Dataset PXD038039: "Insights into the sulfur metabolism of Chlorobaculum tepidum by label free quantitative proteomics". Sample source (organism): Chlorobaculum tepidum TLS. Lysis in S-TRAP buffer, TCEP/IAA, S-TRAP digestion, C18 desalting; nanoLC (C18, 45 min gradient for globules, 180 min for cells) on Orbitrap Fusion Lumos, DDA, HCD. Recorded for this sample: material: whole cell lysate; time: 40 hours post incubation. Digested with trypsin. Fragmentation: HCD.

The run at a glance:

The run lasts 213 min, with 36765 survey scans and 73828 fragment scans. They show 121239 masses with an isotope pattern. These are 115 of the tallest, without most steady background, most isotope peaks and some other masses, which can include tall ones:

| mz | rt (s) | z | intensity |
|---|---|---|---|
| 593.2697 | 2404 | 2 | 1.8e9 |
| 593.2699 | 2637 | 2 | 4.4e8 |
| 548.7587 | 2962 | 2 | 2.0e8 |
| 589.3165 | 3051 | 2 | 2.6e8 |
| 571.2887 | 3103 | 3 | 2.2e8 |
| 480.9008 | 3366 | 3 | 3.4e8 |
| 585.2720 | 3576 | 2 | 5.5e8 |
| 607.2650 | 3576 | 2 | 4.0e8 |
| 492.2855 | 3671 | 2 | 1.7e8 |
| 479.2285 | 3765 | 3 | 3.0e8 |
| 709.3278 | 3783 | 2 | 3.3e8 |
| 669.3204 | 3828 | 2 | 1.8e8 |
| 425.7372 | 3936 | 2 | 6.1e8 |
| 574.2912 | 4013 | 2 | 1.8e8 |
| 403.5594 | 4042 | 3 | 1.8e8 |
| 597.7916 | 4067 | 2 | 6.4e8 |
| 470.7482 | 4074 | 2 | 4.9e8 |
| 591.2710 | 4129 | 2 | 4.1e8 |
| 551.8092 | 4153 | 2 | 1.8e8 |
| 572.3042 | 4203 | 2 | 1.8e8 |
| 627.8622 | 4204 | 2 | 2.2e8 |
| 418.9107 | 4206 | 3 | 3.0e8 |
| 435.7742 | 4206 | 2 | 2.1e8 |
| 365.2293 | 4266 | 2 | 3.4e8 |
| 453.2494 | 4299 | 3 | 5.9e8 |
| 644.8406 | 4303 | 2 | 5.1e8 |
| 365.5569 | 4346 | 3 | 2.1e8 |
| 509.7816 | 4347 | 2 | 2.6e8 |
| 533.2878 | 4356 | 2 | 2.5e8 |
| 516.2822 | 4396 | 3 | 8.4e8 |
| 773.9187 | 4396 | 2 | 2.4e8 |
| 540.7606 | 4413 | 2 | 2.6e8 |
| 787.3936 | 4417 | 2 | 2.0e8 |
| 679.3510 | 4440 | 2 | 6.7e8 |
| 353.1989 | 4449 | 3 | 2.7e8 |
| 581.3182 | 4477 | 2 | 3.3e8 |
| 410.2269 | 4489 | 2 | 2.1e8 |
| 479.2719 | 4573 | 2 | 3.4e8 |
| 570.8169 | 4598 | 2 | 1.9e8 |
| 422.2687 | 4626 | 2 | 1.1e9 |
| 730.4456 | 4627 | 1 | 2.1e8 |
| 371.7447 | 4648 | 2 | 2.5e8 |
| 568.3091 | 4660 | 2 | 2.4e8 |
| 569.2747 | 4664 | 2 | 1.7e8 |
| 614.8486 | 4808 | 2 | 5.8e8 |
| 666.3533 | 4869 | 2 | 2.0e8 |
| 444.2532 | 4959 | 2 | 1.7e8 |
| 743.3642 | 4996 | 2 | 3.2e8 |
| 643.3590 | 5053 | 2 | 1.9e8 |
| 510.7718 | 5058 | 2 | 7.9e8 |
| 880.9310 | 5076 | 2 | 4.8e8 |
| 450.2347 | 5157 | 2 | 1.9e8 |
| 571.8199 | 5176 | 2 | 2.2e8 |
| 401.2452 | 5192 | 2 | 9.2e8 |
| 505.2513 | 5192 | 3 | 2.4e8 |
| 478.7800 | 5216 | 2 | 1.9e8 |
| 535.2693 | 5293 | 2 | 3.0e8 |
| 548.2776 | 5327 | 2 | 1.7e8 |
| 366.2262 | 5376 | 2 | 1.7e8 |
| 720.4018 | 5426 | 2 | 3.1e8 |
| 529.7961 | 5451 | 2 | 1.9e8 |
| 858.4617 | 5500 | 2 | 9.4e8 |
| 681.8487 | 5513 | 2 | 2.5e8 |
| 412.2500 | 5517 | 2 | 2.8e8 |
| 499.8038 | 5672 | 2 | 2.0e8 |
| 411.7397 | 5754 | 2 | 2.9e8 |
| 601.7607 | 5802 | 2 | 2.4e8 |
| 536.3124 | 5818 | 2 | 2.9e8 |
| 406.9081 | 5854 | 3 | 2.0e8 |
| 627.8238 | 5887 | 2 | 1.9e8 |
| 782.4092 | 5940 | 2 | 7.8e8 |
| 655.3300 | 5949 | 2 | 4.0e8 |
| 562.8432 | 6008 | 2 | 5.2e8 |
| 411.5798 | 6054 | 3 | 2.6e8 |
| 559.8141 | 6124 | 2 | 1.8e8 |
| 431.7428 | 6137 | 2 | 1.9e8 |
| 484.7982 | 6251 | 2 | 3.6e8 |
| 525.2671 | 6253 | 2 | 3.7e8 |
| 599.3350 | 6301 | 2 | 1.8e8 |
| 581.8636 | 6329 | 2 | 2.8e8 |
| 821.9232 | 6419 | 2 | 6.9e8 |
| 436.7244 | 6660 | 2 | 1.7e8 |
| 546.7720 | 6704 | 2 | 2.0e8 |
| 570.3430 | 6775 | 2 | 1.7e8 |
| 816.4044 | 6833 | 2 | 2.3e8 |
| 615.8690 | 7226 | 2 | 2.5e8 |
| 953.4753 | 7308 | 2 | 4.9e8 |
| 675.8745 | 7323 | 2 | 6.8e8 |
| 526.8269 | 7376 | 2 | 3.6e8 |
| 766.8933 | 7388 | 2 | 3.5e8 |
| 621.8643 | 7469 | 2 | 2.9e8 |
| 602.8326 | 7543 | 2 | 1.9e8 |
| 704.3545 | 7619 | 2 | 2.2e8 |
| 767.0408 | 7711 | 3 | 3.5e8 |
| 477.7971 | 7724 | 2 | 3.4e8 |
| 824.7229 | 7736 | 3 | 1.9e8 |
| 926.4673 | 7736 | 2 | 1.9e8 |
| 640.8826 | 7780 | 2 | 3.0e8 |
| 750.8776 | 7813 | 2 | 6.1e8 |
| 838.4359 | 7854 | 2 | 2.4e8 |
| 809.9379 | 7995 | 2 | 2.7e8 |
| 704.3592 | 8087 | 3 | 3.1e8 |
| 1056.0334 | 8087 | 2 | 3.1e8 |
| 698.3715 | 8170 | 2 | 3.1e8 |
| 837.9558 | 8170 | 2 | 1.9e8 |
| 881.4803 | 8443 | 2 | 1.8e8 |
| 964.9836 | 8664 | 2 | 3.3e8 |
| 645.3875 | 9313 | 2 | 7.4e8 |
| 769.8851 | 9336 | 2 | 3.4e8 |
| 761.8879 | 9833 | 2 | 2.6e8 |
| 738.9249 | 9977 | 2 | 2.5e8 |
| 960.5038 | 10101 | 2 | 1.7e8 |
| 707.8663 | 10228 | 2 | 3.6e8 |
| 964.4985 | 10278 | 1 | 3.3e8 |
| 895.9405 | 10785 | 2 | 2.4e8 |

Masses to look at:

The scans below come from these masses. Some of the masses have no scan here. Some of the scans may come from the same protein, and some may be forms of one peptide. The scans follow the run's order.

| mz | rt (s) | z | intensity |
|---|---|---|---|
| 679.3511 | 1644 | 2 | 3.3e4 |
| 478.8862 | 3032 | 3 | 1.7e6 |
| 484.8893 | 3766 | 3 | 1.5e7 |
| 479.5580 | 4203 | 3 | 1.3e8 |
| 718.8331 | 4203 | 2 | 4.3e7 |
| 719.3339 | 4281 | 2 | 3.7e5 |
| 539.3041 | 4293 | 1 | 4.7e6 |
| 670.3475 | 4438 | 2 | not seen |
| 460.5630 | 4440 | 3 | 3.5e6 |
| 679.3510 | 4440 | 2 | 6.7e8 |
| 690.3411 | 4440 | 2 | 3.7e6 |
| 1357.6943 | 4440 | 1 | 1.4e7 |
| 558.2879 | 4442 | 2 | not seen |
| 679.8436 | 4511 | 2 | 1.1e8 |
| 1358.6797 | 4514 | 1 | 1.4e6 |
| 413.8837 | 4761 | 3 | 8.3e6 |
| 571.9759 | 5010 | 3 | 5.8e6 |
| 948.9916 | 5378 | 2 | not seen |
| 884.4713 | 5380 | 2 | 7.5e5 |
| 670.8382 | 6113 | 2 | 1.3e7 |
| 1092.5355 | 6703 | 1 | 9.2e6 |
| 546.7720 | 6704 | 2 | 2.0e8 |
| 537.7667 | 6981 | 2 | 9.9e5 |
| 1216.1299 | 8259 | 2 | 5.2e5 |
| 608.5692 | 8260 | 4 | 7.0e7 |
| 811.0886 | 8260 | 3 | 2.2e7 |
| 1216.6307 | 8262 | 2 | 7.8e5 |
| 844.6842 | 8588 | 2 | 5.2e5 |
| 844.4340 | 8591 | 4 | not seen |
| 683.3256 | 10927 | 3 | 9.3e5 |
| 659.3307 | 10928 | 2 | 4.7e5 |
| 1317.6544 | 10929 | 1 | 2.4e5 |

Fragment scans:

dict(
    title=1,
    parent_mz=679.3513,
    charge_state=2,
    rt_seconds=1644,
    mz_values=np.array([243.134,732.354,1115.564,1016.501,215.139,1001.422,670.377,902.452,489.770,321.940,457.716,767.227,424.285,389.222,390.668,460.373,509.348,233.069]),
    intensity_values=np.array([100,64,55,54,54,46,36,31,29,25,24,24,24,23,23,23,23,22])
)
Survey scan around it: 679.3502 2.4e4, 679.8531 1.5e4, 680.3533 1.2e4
Ion assignments:
a2: 215.139
b2: 243.134
y7: 732.354
y9: 902.452
y10: 1016.501
y11: 1115.564
Putative IDs:
- IEVNGLNTESGPK [90%]
Protein: Bacteriochlorophyll a protein (fmoA, Q46393)

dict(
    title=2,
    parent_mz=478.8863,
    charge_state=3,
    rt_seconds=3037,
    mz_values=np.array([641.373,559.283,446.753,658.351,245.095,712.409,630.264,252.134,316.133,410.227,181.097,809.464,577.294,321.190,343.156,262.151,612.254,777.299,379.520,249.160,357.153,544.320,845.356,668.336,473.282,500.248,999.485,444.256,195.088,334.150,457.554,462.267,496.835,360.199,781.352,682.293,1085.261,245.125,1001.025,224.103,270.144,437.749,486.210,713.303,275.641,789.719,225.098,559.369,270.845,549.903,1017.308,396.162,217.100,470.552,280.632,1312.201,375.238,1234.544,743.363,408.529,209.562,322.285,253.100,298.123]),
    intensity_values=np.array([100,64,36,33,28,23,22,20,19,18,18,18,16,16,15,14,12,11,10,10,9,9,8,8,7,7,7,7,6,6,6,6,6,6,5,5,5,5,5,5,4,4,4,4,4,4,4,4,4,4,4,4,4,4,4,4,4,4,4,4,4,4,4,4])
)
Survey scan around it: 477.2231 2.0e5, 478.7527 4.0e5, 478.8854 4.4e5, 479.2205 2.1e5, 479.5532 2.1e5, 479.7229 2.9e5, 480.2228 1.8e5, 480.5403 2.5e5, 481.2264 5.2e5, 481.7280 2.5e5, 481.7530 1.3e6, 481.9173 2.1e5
Ion assignments: no ion series assigned
Putative IDs: none found

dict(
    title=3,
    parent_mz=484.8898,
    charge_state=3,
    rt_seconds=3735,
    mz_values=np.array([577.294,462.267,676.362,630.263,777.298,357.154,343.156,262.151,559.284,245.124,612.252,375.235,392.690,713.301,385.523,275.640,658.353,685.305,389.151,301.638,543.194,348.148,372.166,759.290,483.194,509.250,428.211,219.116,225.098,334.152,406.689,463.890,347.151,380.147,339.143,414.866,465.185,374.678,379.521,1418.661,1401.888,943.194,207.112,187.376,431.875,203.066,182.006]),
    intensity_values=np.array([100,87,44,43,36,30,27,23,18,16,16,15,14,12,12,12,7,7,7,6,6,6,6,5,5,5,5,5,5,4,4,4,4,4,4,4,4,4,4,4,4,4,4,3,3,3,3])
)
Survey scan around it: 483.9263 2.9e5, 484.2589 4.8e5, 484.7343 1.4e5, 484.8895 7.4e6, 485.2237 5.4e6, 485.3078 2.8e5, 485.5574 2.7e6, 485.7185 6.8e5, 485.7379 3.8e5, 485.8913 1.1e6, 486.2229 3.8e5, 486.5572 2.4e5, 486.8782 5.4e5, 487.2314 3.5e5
Ion assignments:
int. DS: 203.066
a2: 207.112
int. SH: 225.098
y2-NH3: 245.124
y2: 262.151
int. SHGG: 339.143
b3: 372.166
y3: 375.235
b8-H2O++: 380.147
b8++: 389.151
y4: 462.267
y5-H2O: 559.284
y5: 577.294
b7-H2O: 612.252
b7: 630.263
y6-H2O: 658.353
y6: 676.362
b8-CH4SO: 713.301
b8-H2O: 759.290
b8: 777.298
Putative IDs:
- FSHGGSGM(ox)VDSISR [99%]
Protein: Bacteriochlorophyll a protein (fmoA, Q46393)

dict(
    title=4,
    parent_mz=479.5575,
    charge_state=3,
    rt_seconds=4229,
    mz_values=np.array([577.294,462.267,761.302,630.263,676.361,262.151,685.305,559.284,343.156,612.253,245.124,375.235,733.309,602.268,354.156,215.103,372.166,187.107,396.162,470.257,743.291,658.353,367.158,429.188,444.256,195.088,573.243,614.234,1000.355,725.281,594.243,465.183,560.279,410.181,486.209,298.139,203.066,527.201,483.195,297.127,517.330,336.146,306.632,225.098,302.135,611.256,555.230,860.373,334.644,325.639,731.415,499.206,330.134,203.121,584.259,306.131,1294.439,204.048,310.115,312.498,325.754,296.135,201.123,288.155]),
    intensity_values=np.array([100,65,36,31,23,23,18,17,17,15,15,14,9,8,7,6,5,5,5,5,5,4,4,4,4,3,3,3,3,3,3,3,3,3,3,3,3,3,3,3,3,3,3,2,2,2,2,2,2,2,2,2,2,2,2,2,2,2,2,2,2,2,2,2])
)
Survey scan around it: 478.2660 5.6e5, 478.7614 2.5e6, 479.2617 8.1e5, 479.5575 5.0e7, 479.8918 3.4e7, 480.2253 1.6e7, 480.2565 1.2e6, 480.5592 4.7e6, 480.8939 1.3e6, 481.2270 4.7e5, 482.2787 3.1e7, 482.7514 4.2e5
Against scan 3, the neutral mass is about 16.00 Da lighter. Shared peaks include scan 3's b3, b7, y2, y3, y4, y5 and y6. Shifted by that mass: scan 3's b8 to 761.302.
Ion assignments:
int. VD-CO: 187.107
int. HG: 195.088
int. SI: 201.123
int. DS: 203.066
int. VD: 215.103
int. SH: 225.098
y2-NH3: 245.124
y2: 262.151
int. SIS: 288.155
int. VDS: 302.135
b7-H2O++: 306.632
b3-H2O: 354.156
b3: 372.166
y3: 375.235
b4: 429.188
y4-H2O: 444.256
y4: 462.267
b5: 486.209
b6-H2O: 555.230
y5-H2O: 559.284
b6: 573.243
y5: 577.294
a7: 602.268
b7-H2O: 612.253
b7: 630.263
y6-H2O: 658.353
y6: 676.361
a8: 733.309
b8-H2O: 743.291
b8: 761.302
b9: 860.373
Putative IDs:
- FSHGGSGMVDSISR [99%]
Protein: Bacteriochlorophyll a protein (fmoA, Q46393)

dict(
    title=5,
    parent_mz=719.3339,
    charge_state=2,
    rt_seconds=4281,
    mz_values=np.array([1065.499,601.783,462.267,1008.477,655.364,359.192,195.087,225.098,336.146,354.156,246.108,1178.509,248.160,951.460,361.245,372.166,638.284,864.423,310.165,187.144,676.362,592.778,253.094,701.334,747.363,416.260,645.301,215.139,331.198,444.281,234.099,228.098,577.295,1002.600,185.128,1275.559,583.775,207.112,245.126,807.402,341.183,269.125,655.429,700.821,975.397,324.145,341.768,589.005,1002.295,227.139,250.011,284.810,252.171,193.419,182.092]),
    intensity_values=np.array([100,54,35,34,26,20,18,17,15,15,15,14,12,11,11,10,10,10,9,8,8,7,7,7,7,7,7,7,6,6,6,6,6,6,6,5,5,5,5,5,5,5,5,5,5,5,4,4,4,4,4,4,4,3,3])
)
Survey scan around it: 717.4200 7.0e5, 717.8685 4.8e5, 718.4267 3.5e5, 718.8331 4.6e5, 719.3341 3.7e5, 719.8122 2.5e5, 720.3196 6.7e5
Ion assignments:
int. HG: 195.087
a2: 207.112
int. SH: 225.098
y2-NH3: 245.126
b3-H2O: 354.156
b3: 372.166
y4: 462.267
y5: 577.295
y12-H2O++: 592.778
y12++: 601.783
y13++: 645.301
y6: 676.362
y7: 807.402
y8: 864.423
y9: 951.460
b10: 975.397
y10: 1008.477
y11: 1065.499
Putative IDs:
- FSHGGSGMVDSISR as its M+1 isotope [99%]
Protein: Bacteriochlorophyll a protein (fmoA, Q46393)

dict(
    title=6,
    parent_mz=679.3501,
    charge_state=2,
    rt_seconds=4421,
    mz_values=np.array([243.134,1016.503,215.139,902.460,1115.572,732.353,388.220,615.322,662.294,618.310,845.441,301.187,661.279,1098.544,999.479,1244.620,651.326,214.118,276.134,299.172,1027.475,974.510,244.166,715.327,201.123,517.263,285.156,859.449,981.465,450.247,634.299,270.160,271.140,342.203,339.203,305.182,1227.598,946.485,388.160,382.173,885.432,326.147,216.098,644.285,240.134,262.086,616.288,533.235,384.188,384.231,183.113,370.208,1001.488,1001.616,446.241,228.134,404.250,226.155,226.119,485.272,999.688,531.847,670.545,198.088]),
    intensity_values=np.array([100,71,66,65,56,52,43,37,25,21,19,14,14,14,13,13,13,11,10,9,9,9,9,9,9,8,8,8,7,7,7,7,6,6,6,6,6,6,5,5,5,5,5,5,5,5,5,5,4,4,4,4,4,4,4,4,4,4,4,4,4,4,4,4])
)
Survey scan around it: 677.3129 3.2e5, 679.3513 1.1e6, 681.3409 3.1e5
Same precursor as scan 1, but 46 min later. Shared peaks include that scan's b2, y7, y9, y10 and y11.
Ion assignments:
int. NT-H2O: 198.088
int. VN: 214.118
a2: 215.139
int. NT: 216.098
y2-H2O: 226.155
int. LN: 228.134
b2: 243.134
y2: 244.166
int. VNG: 271.140
int. NGL: 285.156
y3: 301.187
b3: 342.203
y4-H2O: 370.208
y4: 388.220
y5: 517.263
y6: 618.310
y7-NH3: 715.327
y7: 732.353
y8: 845.441
y9-NH3: 885.432
y9: 902.460
y10-NH3: 999.479
y10: 1016.503
y11-NH3: 1098.544
y11: 1115.572
y12-NH3: 1227.598
y12: 1244.620
Putative IDs:
- IEVNGLNTESGPK [99%]
Protein: Bacteriochlorophyll a protein (fmoA, Q46393)

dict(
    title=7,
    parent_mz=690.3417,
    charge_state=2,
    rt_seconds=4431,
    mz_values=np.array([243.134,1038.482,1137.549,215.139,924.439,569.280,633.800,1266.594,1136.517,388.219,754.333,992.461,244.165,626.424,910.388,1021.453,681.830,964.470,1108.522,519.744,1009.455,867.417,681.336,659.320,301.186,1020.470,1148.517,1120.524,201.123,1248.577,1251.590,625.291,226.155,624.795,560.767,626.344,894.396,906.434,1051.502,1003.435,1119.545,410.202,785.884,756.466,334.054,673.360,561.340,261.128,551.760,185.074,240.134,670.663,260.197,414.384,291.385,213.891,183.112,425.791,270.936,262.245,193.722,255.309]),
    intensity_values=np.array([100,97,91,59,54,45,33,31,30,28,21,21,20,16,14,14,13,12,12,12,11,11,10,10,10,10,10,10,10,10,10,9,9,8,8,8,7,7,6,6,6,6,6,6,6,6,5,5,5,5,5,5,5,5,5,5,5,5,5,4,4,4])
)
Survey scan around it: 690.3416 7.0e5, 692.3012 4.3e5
Compared with scan 1, the neutral mass is about 21.98 Da heavier. Recurring here: that scan's b2. Moved by the same mass: that scan's y7 to 754.333, y9 to 924.439, y10 to 1038.482, y11 to 1137.549.
Ion assignments:
a2: 215.139
y2-H2O: 226.155
b2: 243.134
y2: 244.165
y3: 301.186
y4: 388.219
y10++: 519.744
y11-NH3++: 560.767
y11++: 569.280
y12-H2O++: 624.795
y12-NH3++: 625.291
b6: 626.344
y12++: 633.800
prec-H2O++: 681.336
prec-NH3++: 681.830
y7: 754.333
y8: 867.417
y9-H2O: 906.434
y9: 924.439
a9: 964.470
b9: 992.461
y10-H2O: 1020.470
y10-NH3: 1021.453
y10: 1038.482
a11: 1108.522
y11-H2O: 1119.545
y11-NH3: 1120.524
b11: 1136.517
y11: 1137.549
y12-H2O: 1248.577
y12: 1266.594
Putative IDs:
- IEVNGLNTESGPK and a sodium ion in place of a proton (+21.982 Da), position not fixed by the fragments [90%]
Protein: Bacteriochlorophyll a protein (fmoA, Q46393)

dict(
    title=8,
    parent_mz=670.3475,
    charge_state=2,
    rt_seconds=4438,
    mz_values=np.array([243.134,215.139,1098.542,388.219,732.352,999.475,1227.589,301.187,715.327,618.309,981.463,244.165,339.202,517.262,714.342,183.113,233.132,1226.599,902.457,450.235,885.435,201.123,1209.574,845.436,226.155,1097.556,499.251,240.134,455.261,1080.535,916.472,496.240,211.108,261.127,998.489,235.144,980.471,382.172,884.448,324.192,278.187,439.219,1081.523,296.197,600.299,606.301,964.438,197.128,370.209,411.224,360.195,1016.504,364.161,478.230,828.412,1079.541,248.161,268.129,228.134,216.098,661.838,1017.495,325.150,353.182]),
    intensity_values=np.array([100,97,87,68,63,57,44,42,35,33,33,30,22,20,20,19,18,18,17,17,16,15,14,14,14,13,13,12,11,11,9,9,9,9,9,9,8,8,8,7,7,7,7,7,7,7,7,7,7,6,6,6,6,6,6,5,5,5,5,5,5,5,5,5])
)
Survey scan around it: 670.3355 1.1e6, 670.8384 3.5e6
Ion assignments: no ion series assigned
Putative IDs: unknown

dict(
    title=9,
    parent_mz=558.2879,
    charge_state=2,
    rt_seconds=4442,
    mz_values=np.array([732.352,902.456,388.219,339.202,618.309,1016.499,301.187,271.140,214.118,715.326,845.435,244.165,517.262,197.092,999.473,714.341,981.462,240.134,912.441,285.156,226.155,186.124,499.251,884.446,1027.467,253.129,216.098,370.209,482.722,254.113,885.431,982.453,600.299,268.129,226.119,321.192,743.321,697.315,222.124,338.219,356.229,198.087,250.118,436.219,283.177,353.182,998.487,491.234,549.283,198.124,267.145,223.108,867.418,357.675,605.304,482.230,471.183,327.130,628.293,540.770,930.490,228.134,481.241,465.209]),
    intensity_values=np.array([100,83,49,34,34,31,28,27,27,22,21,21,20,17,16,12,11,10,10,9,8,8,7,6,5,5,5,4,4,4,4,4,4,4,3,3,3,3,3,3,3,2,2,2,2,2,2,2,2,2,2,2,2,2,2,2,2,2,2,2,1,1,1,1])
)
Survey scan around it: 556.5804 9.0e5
Relative to scan 6, this peptide measures about 242.12 Da lighter. Shared peaks include scan 6's y3, y4, y5, y6, y7, y8, y9 and y10.
Ion assignments:
a2: 186.124
b2-NH3: 197.092
int. NT-H2O: 198.087
b2: 214.118
int. NT: 216.098
y2-H2O: 226.155
int. LN: 228.134
y2: 244.165
b3-H2O: 253.129
b3-NH3: 254.113
b3: 271.140
y3-H2O: 283.177
int. NGL: 285.156
y3: 301.187
y7-H2O++: 357.675
y4-H2O: 370.209
y4: 388.219
b5-NH3: 481.241
y5-H2O: 499.251
y5: 517.262
prec-H2O++: 549.283
y6-H2O: 600.299
y6: 618.309
y7-H2O: 714.341
y7-NH3: 715.326
y7: 732.352
y8: 845.435
y9-H2O: 884.446
y9-NH3: 885.431
y9: 902.456
y10-H2O: 998.487
y10-NH3: 999.473
y10: 1016.499
Putative IDs:
- VNGLNTESGPK [99%]
Protein: Bacteriochlorophyll a protein (fmoA, Q46393)

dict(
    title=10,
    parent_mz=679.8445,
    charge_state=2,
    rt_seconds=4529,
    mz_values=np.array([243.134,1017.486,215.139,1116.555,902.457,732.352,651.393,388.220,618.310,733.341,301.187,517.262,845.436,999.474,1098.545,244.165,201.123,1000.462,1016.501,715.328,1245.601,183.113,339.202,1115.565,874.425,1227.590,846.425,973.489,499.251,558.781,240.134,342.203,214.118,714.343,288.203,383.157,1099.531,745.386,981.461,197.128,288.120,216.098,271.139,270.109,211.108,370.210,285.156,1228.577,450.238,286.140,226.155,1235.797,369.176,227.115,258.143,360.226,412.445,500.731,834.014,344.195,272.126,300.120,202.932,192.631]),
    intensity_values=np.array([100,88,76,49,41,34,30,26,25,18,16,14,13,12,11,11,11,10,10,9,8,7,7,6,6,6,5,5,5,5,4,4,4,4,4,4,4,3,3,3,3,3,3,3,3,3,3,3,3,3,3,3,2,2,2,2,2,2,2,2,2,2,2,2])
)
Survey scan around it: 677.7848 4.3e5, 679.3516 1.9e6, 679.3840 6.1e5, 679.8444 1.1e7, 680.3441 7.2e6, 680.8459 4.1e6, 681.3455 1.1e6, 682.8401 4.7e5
Against scan 1, the neutral mass is about 0.99 Da heavier. Shared peaks include scan 1's b2, y7 and y9. Shifted by that mass: scan 1's y10 to 1017.486, y11 to 1116.555.
Ion assignments:
a2: 215.139
int. NT: 216.098
y2-H2O: 226.155
b2: 243.134
y2: 244.165
int. VN(deam)G: 272.126
int. GLN: 285.156
int. N(deam)GL: 286.140
y3: 301.187
b3: 342.203
y4-H2O: 370.210
y4: 388.220
y5-H2O: 499.251
y10-NH3++: 500.731
y5: 517.262
y11++: 558.781
y6: 618.310
y7-H2O: 714.343
y7-NH3: 715.328
y7: 732.352
y8: 845.436
y9: 902.457
y10-H2O: 999.474
y10-NH3: 1000.462
y10: 1017.486
y11-H2O: 1098.545
y11-NH3: 1099.531
y11: 1116.555
y12-H2O: 1227.590
y12-NH3: 1228.577
y12: 1245.601
Putative IDs:
- IEVN(deam)GLNTESGPK [99%]
Protein: Bacteriochlorophyll a protein (fmoA, Q46393)

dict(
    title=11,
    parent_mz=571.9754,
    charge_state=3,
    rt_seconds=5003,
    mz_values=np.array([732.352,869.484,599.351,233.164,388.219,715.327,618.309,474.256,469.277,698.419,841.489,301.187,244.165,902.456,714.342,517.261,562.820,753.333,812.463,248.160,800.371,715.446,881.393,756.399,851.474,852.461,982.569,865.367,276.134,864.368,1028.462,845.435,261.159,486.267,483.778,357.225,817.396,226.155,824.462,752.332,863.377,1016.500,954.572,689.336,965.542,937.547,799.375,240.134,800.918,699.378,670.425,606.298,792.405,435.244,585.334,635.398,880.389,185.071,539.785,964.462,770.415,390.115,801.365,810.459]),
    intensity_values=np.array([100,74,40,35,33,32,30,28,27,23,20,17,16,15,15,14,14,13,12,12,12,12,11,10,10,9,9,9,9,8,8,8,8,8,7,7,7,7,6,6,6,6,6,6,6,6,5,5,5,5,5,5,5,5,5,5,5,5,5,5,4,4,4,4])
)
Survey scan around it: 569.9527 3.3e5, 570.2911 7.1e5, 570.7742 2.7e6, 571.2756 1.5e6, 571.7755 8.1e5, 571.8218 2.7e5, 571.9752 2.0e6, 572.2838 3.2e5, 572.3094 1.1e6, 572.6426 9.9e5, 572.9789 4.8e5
Compared with scan 1, the neutral mass is about 356.22 Da heavier. The peaks in common include that scan's y7, y9 and y10. Moved by the same mass: that scan's b2 to 599.351 (b5 here).
Ion assignments:
y2-H2O: 226.155
y2: 244.165
y3: 301.187
b3: 357.225
y4: 388.219
b8++: 435.244
int. SRIE: 486.267
y5: 517.261
b5: 599.351
y6: 618.309
a6: 670.425
b6: 698.419
y7-H2O: 714.342
y7-NH3: 715.327
y7: 732.352
y15-NH3++: 792.405
y15++: 800.918
b7: 812.463
a8: 841.489
y8: 845.435
b8-H2O: 851.474
b8-NH3: 852.461
b8: 869.484
y9: 902.456
a9: 954.572
b9-NH3: 965.542
b9: 982.569
y10: 1016.500
Putative IDs:
- ISRIEVNGLNTESGPK [99%]
Protein: Bacteriochlorophyll a protein (fmoA, Q46393)

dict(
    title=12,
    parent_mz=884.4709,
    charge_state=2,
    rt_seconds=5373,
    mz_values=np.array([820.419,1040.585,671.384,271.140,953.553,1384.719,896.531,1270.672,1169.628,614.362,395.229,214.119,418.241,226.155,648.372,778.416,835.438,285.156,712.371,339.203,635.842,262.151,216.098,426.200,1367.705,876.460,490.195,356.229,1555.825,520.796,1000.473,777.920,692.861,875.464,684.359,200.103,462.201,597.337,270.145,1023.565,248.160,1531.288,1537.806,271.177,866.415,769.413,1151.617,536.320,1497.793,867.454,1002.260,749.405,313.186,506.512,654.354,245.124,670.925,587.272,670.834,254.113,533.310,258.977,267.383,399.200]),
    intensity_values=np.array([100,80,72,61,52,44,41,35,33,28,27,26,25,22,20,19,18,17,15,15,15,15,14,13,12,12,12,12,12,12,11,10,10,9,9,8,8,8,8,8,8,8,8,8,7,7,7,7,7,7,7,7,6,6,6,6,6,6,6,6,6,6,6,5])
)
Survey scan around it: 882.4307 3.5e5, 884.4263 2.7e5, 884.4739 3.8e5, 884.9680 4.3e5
Relative to scan 9, the neutral mass is about 652.37 Da heavier. The peaks in common include that scan's b2 and b3. Shifted by that mass: scan 9's y2 to 896.531 (y9 here), y3 to 953.553 (y10 here), y4 to 1040.585 (y11 here), y5 to 1169.628 (y12 here), y6 to 1270.672 (y13 here).
Ion assignments:
b2: 214.119
int. NT: 216.098
int. PK: 226.155
y2-NH3: 245.124
b3-NH3: 254.113
y2: 262.151
b3: 271.140
int. NGL: 285.156
int. NGLN: 399.200
y4: 418.241
y11++: 520.796
int. PKGPVG: 536.320
y6-NH3: 597.337
y6: 614.362
y13++: 635.842
y7-NH3: 654.354
y7: 671.384
y14++: 692.861
y15++: 749.405
y16++: 777.920
y16++ 13C: 778.416
prec-H2O++: 875.464
y9: 896.531
y10: 953.553
y11-NH3: 1023.565
y11: 1040.585
y12-H2O: 1151.617
y12: 1169.628
y13: 1270.672
y14: 1384.719
y15: 1497.793
y16-NH3: 1537.806
Putative IDs:
- VNGLNTESGPKGPVGVSR [99%]
Protein: Bacteriochlorophyll a protein (fmoA, Q46393)

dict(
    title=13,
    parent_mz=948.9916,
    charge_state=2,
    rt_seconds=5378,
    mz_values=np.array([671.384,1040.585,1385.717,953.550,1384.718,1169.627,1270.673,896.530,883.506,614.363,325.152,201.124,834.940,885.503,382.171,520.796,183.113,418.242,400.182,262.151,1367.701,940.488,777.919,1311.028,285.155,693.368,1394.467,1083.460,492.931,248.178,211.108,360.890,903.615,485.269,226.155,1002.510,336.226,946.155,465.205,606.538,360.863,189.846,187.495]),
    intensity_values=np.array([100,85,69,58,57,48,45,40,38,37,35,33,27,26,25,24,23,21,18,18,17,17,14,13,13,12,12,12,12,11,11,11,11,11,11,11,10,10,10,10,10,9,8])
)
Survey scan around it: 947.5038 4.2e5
Relative to scan 12, this peptide measures about 129.04 Da heavier. The peaks in common include scan 12's y9, y10, y11, y11++, y12, y13, y14 and y16++. Moved by the same mass: that scan's b3 to 400.182 (b4 here).
Ion assignments:
a2: 201.124
b2-H2O: 211.108
int. PK: 226.155
y2: 262.151
int. NGL: 285.155
b3-H2O: 325.152
b4-H2O: 382.171
b4: 400.182
y4: 418.242
y11++: 520.796
y6: 614.363
y7: 671.384
y16++: 777.919
y17++: 834.940
y9: 896.530
prec-NH3++: 940.488
y10: 953.550
y11: 1040.585
y12: 1169.627
y13: 1270.673
y14-NH3: 1367.701
y14: 1384.718
y14 13C: 1385.717
Putative IDs:
- EVNGLNTESGPKGPVGVSR [99%]
Protein: Bacteriochlorophyll a protein (fmoA, Q46393)

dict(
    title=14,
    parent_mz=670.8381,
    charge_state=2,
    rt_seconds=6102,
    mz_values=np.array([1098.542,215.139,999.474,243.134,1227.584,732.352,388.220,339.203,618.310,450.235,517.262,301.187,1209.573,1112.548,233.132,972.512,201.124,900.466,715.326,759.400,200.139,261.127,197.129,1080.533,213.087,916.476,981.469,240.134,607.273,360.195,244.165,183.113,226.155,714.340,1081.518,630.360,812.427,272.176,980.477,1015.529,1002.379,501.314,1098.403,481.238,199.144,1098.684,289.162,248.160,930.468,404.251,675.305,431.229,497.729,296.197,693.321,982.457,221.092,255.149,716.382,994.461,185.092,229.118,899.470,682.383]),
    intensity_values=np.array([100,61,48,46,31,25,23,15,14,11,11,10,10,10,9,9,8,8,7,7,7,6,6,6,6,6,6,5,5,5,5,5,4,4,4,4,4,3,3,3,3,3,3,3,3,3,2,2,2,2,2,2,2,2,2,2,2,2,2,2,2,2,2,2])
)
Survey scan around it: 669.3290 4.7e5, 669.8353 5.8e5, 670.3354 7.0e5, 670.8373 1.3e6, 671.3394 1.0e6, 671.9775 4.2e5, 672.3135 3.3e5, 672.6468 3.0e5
Against scan 6, this peptide measures about 17.02 Da lighter. Recurring here: that scan's b2, y2, y3, y4, y5, y6 and y7. Moved by the same mass: scan 6's y10 to 999.474, y11 to 1098.542, y12 to 1227.584.
Ion assignments:
int. EV-CO: 201.124
a2: 215.139
y2-H2O: 226.155
int. EV: 229.118
b2: 243.134
y2: 244.165
y3: 301.187
y4: 388.220
y5: 517.262
y6: 618.310
y7-H2O: 714.340
y7-NH3: 715.326
y7: 732.352
y10-H2O: 981.469
y10-NH3: 982.457
y10: 999.474
y11-H2O: 1080.533
y11-NH3: 1081.518
y11: 1098.542
y12-H2O: 1209.573
y12: 1227.584
Putative IDs:
- IEVN(-nh3)GLNTESGPK [70%]
- none of these [30%]
Protein: Bacteriochlorophyll a protein (fmoA, Q46393), if the peptide is right

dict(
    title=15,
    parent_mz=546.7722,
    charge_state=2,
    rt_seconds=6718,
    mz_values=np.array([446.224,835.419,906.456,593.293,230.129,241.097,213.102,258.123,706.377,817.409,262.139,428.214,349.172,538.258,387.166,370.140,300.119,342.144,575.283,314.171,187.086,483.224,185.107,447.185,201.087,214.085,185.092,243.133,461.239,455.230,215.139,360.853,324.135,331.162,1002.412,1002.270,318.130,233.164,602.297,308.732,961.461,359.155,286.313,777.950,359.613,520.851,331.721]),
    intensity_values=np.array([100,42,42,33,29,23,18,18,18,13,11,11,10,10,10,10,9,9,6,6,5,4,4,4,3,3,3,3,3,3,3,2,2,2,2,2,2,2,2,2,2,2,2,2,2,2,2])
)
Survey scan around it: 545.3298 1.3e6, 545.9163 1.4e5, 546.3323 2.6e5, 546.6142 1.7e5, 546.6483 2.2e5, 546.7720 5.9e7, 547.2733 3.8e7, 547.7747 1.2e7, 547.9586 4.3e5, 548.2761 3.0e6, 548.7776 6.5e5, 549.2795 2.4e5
Ion assignments:
int. PS: 185.092
int. AE: 201.087
int. EL-CO: 215.139
a2: 230.129
int. EL: 243.133
b2: 258.123
y2: 262.139
int. PSD: 300.119
int. AEL: 314.171
y3-H2O: 331.162
y3: 349.172
b3: 387.166
y4-H2O: 428.214
y4: 446.224
int. FPSD: 447.185
int. AELF: 461.239
prec-NH3++: 538.258
y5-H2O: 575.283
y5: 593.293
y6: 706.377
y7-H2O: 817.409
y7: 835.419
y8: 906.456
Putative IDs:
- WAELFPSDK [99%]
Protein: Bacteriochlorophyll a protein (fmoA, Q46393)

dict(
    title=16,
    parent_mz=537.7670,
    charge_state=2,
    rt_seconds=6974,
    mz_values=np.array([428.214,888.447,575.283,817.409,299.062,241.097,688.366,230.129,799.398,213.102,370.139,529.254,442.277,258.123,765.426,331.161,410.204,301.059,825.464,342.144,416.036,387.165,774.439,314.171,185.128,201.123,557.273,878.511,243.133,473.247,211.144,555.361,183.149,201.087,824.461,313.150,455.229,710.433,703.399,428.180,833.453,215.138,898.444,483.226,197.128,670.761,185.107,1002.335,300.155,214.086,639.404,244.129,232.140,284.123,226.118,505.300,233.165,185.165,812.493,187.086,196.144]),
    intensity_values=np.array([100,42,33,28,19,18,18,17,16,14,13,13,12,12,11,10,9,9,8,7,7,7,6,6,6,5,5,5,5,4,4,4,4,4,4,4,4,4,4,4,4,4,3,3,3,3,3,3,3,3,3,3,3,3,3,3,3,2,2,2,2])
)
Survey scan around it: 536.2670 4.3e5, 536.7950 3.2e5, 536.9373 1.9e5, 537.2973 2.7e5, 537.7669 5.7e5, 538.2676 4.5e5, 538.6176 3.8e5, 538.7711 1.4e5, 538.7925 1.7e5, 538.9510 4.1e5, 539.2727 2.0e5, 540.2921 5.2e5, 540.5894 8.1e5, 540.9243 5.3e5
Compared with scan 15, the neutral mass is about 18.01 Da lighter. Recurring here: that scan's b2 and b3. Moved by the same mass: that scan's y2 to 244.129, y3 to 331.161, y4 to 428.214, y5 to 575.283, y6 to 688.366.
Ion assignments:
int. AE: 201.087
int. EL-CO: 215.138
y2-H2O: 226.118
a2: 230.129
int. EL: 243.133
y2: 244.129
b2: 258.123
y3-H2O: 313.150
int. AEL: 314.171
y3: 331.161
b3: 387.165
y4-H2O: 410.204
y4: 428.214
prec-NH3++: 529.254
y5-H2O: 557.273
y5: 575.283
y6: 688.366
y7-H2O: 799.398
y7: 817.409
y8: 888.447
Putative IDs:
- WAELFPSD(-h2o)K [85%]
- WAELFPS(-h2o)DK [5%]
Protein: Bacteriochlorophyll a protein (fmoA, Q46393)

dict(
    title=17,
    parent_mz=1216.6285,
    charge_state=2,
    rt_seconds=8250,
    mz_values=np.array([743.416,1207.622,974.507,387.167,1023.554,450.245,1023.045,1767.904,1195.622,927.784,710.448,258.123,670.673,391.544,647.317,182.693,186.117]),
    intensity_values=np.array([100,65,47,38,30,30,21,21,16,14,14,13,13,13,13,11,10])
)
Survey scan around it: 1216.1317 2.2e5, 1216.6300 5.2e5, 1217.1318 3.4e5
Ion assignments:
b2: 258.123
b3: 387.167
y4: 450.245
b5: 647.317
y13++: 743.416
y9: 974.507
y18++: 1023.045
y18++ 13C: 1023.554
prec-NH3++: 1207.622
y16-NH3: 1767.904
Putative IDs:
- WAELFPSDKLNRPAQVEAGFR as its M+1 isotope [90%]
Protein: Bacteriochlorophyll a protein (fmoA, Q46393)

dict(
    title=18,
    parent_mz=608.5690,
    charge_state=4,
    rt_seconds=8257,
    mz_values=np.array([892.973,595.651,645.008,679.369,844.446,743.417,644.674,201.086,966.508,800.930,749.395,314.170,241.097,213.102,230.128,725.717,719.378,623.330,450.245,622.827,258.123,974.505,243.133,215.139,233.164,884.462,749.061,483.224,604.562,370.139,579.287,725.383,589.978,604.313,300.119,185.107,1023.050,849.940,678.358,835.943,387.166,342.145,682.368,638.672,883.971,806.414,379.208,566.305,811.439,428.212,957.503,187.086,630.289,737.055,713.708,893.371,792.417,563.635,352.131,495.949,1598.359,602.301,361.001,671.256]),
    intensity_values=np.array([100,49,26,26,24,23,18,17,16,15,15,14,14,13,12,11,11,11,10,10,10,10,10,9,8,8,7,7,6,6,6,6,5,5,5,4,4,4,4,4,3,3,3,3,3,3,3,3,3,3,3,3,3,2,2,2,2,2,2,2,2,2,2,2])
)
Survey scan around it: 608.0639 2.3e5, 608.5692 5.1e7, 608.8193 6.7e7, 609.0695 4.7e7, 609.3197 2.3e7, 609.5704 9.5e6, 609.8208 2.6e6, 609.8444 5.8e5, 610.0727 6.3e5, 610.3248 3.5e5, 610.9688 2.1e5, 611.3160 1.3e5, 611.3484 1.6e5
Ion assignments:
int. AE: 201.086
int. EL-CO: 215.139
a2: 230.128
int. EL: 243.133
b2: 258.123
int. PSD: 300.119
int. AEL: 314.170
y3: 379.208
b3: 387.166
int. PSDK: 428.212
y4: 450.245
y13+++: 495.949
y5: 579.287
y16+++: 595.651
prec-NH3++++: 604.313
prec-NH3++++ 13C: 604.562
y11++: 622.827
y11++ 13C: 623.330
y17+++: 644.674
y17+++ 13C: 645.008
y6: 678.358
y12++: 679.369
y18+++: 682.368
y19+++: 725.383
y19+++ 13C: 725.717
y13++: 743.417
y20+++: 749.061
y20+++ 13C: 749.395
y14-NH3++: 792.417
y14++: 800.930
y7: 806.414
y15++: 844.446
y16-H2O++: 883.971
y16-NH3++: 884.462
y16++: 892.973
y17-H2O++: 957.503
y17++: 966.508
y9: 974.505
y18++: 1023.050
Putative IDs:
- WAELFPSDKLNRPAQVEAGFR [99%]
Protein: Bacteriochlorophyll a protein (fmoA, Q46393)

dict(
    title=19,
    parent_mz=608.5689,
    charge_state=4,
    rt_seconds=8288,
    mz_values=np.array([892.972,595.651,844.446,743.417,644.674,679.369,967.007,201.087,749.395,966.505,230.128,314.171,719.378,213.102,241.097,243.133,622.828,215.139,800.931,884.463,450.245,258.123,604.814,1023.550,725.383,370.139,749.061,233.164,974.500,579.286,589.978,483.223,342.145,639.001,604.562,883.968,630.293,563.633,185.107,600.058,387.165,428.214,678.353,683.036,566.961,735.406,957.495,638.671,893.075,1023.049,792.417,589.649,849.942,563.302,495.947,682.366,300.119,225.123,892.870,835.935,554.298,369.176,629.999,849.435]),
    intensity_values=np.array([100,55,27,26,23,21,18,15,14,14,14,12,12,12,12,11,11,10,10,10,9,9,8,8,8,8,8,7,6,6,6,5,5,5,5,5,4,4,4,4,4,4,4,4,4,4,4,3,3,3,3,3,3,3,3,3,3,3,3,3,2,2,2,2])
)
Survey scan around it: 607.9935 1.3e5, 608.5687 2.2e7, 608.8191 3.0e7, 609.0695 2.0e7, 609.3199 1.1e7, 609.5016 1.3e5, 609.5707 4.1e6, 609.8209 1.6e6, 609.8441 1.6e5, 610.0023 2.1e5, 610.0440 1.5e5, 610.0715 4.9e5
Same precursor as scan 18. Shared peaks include scan 18's y16++, y16+++, y17++, y17+++, y18++, y18+++, y19+++ and y20+++.
Ion assignments:
int. AE: 201.087
int. EL-CO: 215.139
int. EL-H2O: 225.123
a2: 230.128
int. EL: 243.133
b2: 258.123
int. PSD: 300.119
int. AEL: 314.171
b3: 387.165
int. PSDK: 428.214
y4: 450.245
y13+++: 495.947
y15+++: 563.302
y15+++ 13C: 563.633
y5: 579.286
y16+++: 595.651
y11++: 622.828
y17+++: 644.674
y6: 678.353
y12++: 679.369
y18+++: 682.366
y19+++: 725.383
y13++: 743.417
y20+++: 749.061
y20+++ 13C: 749.395
y14-NH3++: 792.417
y14++: 800.931
y15-NH3++: 835.935
y15++: 844.446
y16-H2O++: 883.968
y16-NH3++: 884.463
y16++: 892.972
y17++: 966.505
y17++ 13C: 967.007
y9: 974.500
y18++: 1023.049
Putative IDs:
- WAELFPSDKLNRPAQVEAGFR [99%]
Protein: Bacteriochlorophyll a protein (fmoA, Q46393)

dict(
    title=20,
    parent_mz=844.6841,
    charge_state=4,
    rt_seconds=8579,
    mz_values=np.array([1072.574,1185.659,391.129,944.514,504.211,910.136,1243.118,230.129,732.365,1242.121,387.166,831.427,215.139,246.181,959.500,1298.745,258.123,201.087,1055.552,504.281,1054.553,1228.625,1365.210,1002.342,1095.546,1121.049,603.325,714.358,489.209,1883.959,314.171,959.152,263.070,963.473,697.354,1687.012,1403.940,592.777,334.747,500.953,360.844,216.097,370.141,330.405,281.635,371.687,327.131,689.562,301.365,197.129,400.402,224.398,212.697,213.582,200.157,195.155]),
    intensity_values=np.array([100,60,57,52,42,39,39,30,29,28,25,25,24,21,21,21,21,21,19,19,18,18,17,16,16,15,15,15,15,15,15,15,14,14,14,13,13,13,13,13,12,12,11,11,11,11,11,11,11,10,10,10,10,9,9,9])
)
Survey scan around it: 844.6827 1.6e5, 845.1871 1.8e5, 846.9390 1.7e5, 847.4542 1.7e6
Ion assignments:
a2: 230.129
y2: 246.181
b2: 258.123
int. AEL: 314.171
b3: 387.166
y13++: 697.354
y25+++: 910.136
y26+++: 959.152
b22-NH3++: 1242.121
Putative IDs:
- WAELFPSDKLNRPAQVEAGFRSDSQGIEVK as its M+1 isotope [85%]
- none of these [15%]
Protein: Bacteriochlorophyll a protein (fmoA, Q46393)

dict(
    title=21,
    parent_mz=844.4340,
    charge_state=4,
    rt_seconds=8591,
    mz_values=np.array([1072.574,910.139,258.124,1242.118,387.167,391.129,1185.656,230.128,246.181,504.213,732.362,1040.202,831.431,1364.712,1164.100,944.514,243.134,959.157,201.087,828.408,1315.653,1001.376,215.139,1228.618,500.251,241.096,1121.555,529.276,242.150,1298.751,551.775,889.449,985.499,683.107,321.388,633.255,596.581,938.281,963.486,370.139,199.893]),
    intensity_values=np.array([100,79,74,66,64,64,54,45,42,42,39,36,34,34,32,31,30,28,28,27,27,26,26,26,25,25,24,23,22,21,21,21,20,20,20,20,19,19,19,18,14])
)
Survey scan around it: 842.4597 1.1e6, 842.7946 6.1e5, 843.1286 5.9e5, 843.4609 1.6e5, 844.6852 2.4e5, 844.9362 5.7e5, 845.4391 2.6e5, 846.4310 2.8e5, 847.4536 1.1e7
Against scan 18, this peptide measures about 943.46 Da heavier. Shared peaks include that scan's b2 and b3. Shifted by that mass, divided by the ion's charge: scan 18's y16++ to 1364.712 (y25++ here), y16+++ to 910.139 (y25+++ here), y17+++ to 959.157 (y26+++ here).
Ion assignments:
a2: 230.128
y2: 246.181
b2: 258.124
b3: 387.167
b4: 500.251
y25+++: 910.139
y26+++: 959.157
b22-NH3++: 1242.118
y25++: 1364.712
Putative IDs:
- WAELFPSDKLNRPAQVEAGFRSDSQGIEVK [60%]
- none of these [40%]
Protein: Bacteriochlorophyll a protein (fmoA, Q46393), if the peptide is right
Further peaks fit a co-eluting peptide: M(ox)DQLIQLVEATQQR [z=2] - b3 391.129, b4 504.213, y6 732.362, y7 831.431, y8 944.514, y9 1072.574, y10 1185.656, y11 1298.751

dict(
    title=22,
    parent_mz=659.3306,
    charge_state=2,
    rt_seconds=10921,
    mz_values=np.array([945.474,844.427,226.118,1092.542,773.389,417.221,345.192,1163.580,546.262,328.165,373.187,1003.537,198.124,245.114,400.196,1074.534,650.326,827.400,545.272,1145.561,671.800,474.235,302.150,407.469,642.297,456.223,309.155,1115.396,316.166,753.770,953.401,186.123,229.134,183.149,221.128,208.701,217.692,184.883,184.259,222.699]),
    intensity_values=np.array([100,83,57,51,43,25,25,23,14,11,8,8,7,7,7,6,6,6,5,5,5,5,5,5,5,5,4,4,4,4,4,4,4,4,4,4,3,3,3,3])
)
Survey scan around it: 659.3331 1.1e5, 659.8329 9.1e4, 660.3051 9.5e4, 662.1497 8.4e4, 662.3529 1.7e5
Ion assignments:
a3: 198.124
b3: 226.118
int. PAF: 316.166
a4: 345.192
b4: 373.187
y4-NH3: 400.196
y4: 417.221
b5-H2O: 456.223
b5: 474.235
b6: 545.272
y5: 546.262
y6-H2O: 642.297
prec-H2O++: 650.326
y7: 773.389
y8-NH3: 827.400
y8: 844.427
y9: 945.474
y10-H2O: 1074.534
y10: 1092.542
y11-H2O: 1145.561
y11: 1163.580
Putative IDs:
- GPAFTALNEGGQR [99%]
Protein: Bacteriochlorophyll a protein (fmoA, Q46393)

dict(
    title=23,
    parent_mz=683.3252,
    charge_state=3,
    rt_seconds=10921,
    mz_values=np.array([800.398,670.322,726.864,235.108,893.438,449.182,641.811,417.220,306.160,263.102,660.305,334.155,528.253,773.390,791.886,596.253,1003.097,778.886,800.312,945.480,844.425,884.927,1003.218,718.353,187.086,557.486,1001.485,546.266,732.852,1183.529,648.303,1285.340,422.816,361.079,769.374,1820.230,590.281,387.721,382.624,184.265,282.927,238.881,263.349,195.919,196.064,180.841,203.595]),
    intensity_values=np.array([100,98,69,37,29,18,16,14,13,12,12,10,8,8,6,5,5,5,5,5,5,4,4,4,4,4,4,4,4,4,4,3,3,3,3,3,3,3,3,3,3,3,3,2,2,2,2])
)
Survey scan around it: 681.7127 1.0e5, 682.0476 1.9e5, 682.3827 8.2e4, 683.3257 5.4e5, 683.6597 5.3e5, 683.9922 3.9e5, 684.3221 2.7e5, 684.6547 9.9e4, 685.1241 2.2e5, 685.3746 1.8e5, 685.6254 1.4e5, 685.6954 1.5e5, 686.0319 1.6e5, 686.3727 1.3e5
Ion assignments: no ion series assigned
Putative IDs: unassigned

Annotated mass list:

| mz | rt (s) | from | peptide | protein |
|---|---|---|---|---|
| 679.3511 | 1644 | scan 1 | IEVNGLNTESGPK | fmoA |
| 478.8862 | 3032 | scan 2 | unassigned | - |
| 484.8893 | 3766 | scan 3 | FSHGGSGM(ox)VDSISR | fmoA |
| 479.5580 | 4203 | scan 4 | FSHGGSGMVDSISR | fmoA |
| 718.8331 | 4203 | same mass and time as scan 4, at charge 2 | FSHGGSGMVDSISR | fmoA |
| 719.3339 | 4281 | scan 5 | FSHGGSGMVDSISR as its M+1 isotope | fmoA |
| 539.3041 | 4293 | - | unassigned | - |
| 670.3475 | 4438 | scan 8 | unassigned | - |
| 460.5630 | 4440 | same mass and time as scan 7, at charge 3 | IEVNGLNTESGPK with a sodium ion in place of a proton (+21.982 Da); the site is not settled | fmoA |
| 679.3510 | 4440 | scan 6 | IEVNGLNTESGPK | fmoA |
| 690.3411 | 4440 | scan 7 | IEVNGLNTESGPK + a sodium ion in place of a proton (+21.982 Da) (site open) | fmoA |
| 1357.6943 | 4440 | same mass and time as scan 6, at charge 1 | IEVNGLNTESGPK | fmoA |
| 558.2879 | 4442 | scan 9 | VNGLNTESGPK | fmoA |
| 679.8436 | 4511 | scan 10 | IEVN(deam)GLNTESGPK | fmoA |
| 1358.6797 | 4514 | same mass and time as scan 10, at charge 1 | IEVN(deam)GLNTESGPK | fmoA |
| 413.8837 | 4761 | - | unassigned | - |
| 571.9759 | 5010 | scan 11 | ISRIEVNGLNTESGPK | fmoA |
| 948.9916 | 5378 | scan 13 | EVNGLNTESGPKGPVGVSR | fmoA |
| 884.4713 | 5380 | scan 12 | VNGLNTESGPKGPVGVSR | fmoA |
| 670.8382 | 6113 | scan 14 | IEVN(-nh3)GLNTESGPK (uncertain) | fmoA, if the peptide is right |
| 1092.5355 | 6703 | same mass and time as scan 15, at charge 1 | WAELFPSDK | fmoA |
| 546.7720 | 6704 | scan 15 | WAELFPSDK | fmoA |
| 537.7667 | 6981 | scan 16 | WAELFPSD(-h2o)K (site uncertain) | fmoA |
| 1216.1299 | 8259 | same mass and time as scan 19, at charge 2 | WAELFPSDKLNRPAQVEAGFR | fmoA |
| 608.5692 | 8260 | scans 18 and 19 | WAELFPSDKLNRPAQVEAGFR | fmoA |
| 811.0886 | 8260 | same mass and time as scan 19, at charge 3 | WAELFPSDKLNRPAQVEAGFR | fmoA |
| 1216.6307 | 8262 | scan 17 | WAELFPSDKLNRPAQVEAGFR as its M+1 isotope | fmoA |
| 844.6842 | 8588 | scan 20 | WAELFPSDKLNRPAQVEAGFRSDSQGIEVK as its M+1 isotope | fmoA |
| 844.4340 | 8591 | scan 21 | WAELFPSDKLNRPAQVEAGFRSDSQGIEVK (uncertain) | fmoA, if the peptide is right |
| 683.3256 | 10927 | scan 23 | unassigned | - |
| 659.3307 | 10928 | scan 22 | GPAFTALNEGGQR | fmoA |
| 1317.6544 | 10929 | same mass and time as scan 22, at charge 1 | GPAFTALNEGGQR | fmoA |

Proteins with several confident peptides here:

- Scans 1, 3, 4, 5, 6, 7, 9, 10, 11, 12, 13, 15, 16, 17, 18, 19, 20 and 22: 10 peptides of Bacteriochlorophyll a protein (fmoA, Q46393). These scans cover residues 187-222 and 225-268 of its 366 residues. Scans 14 and 21 may belong here too.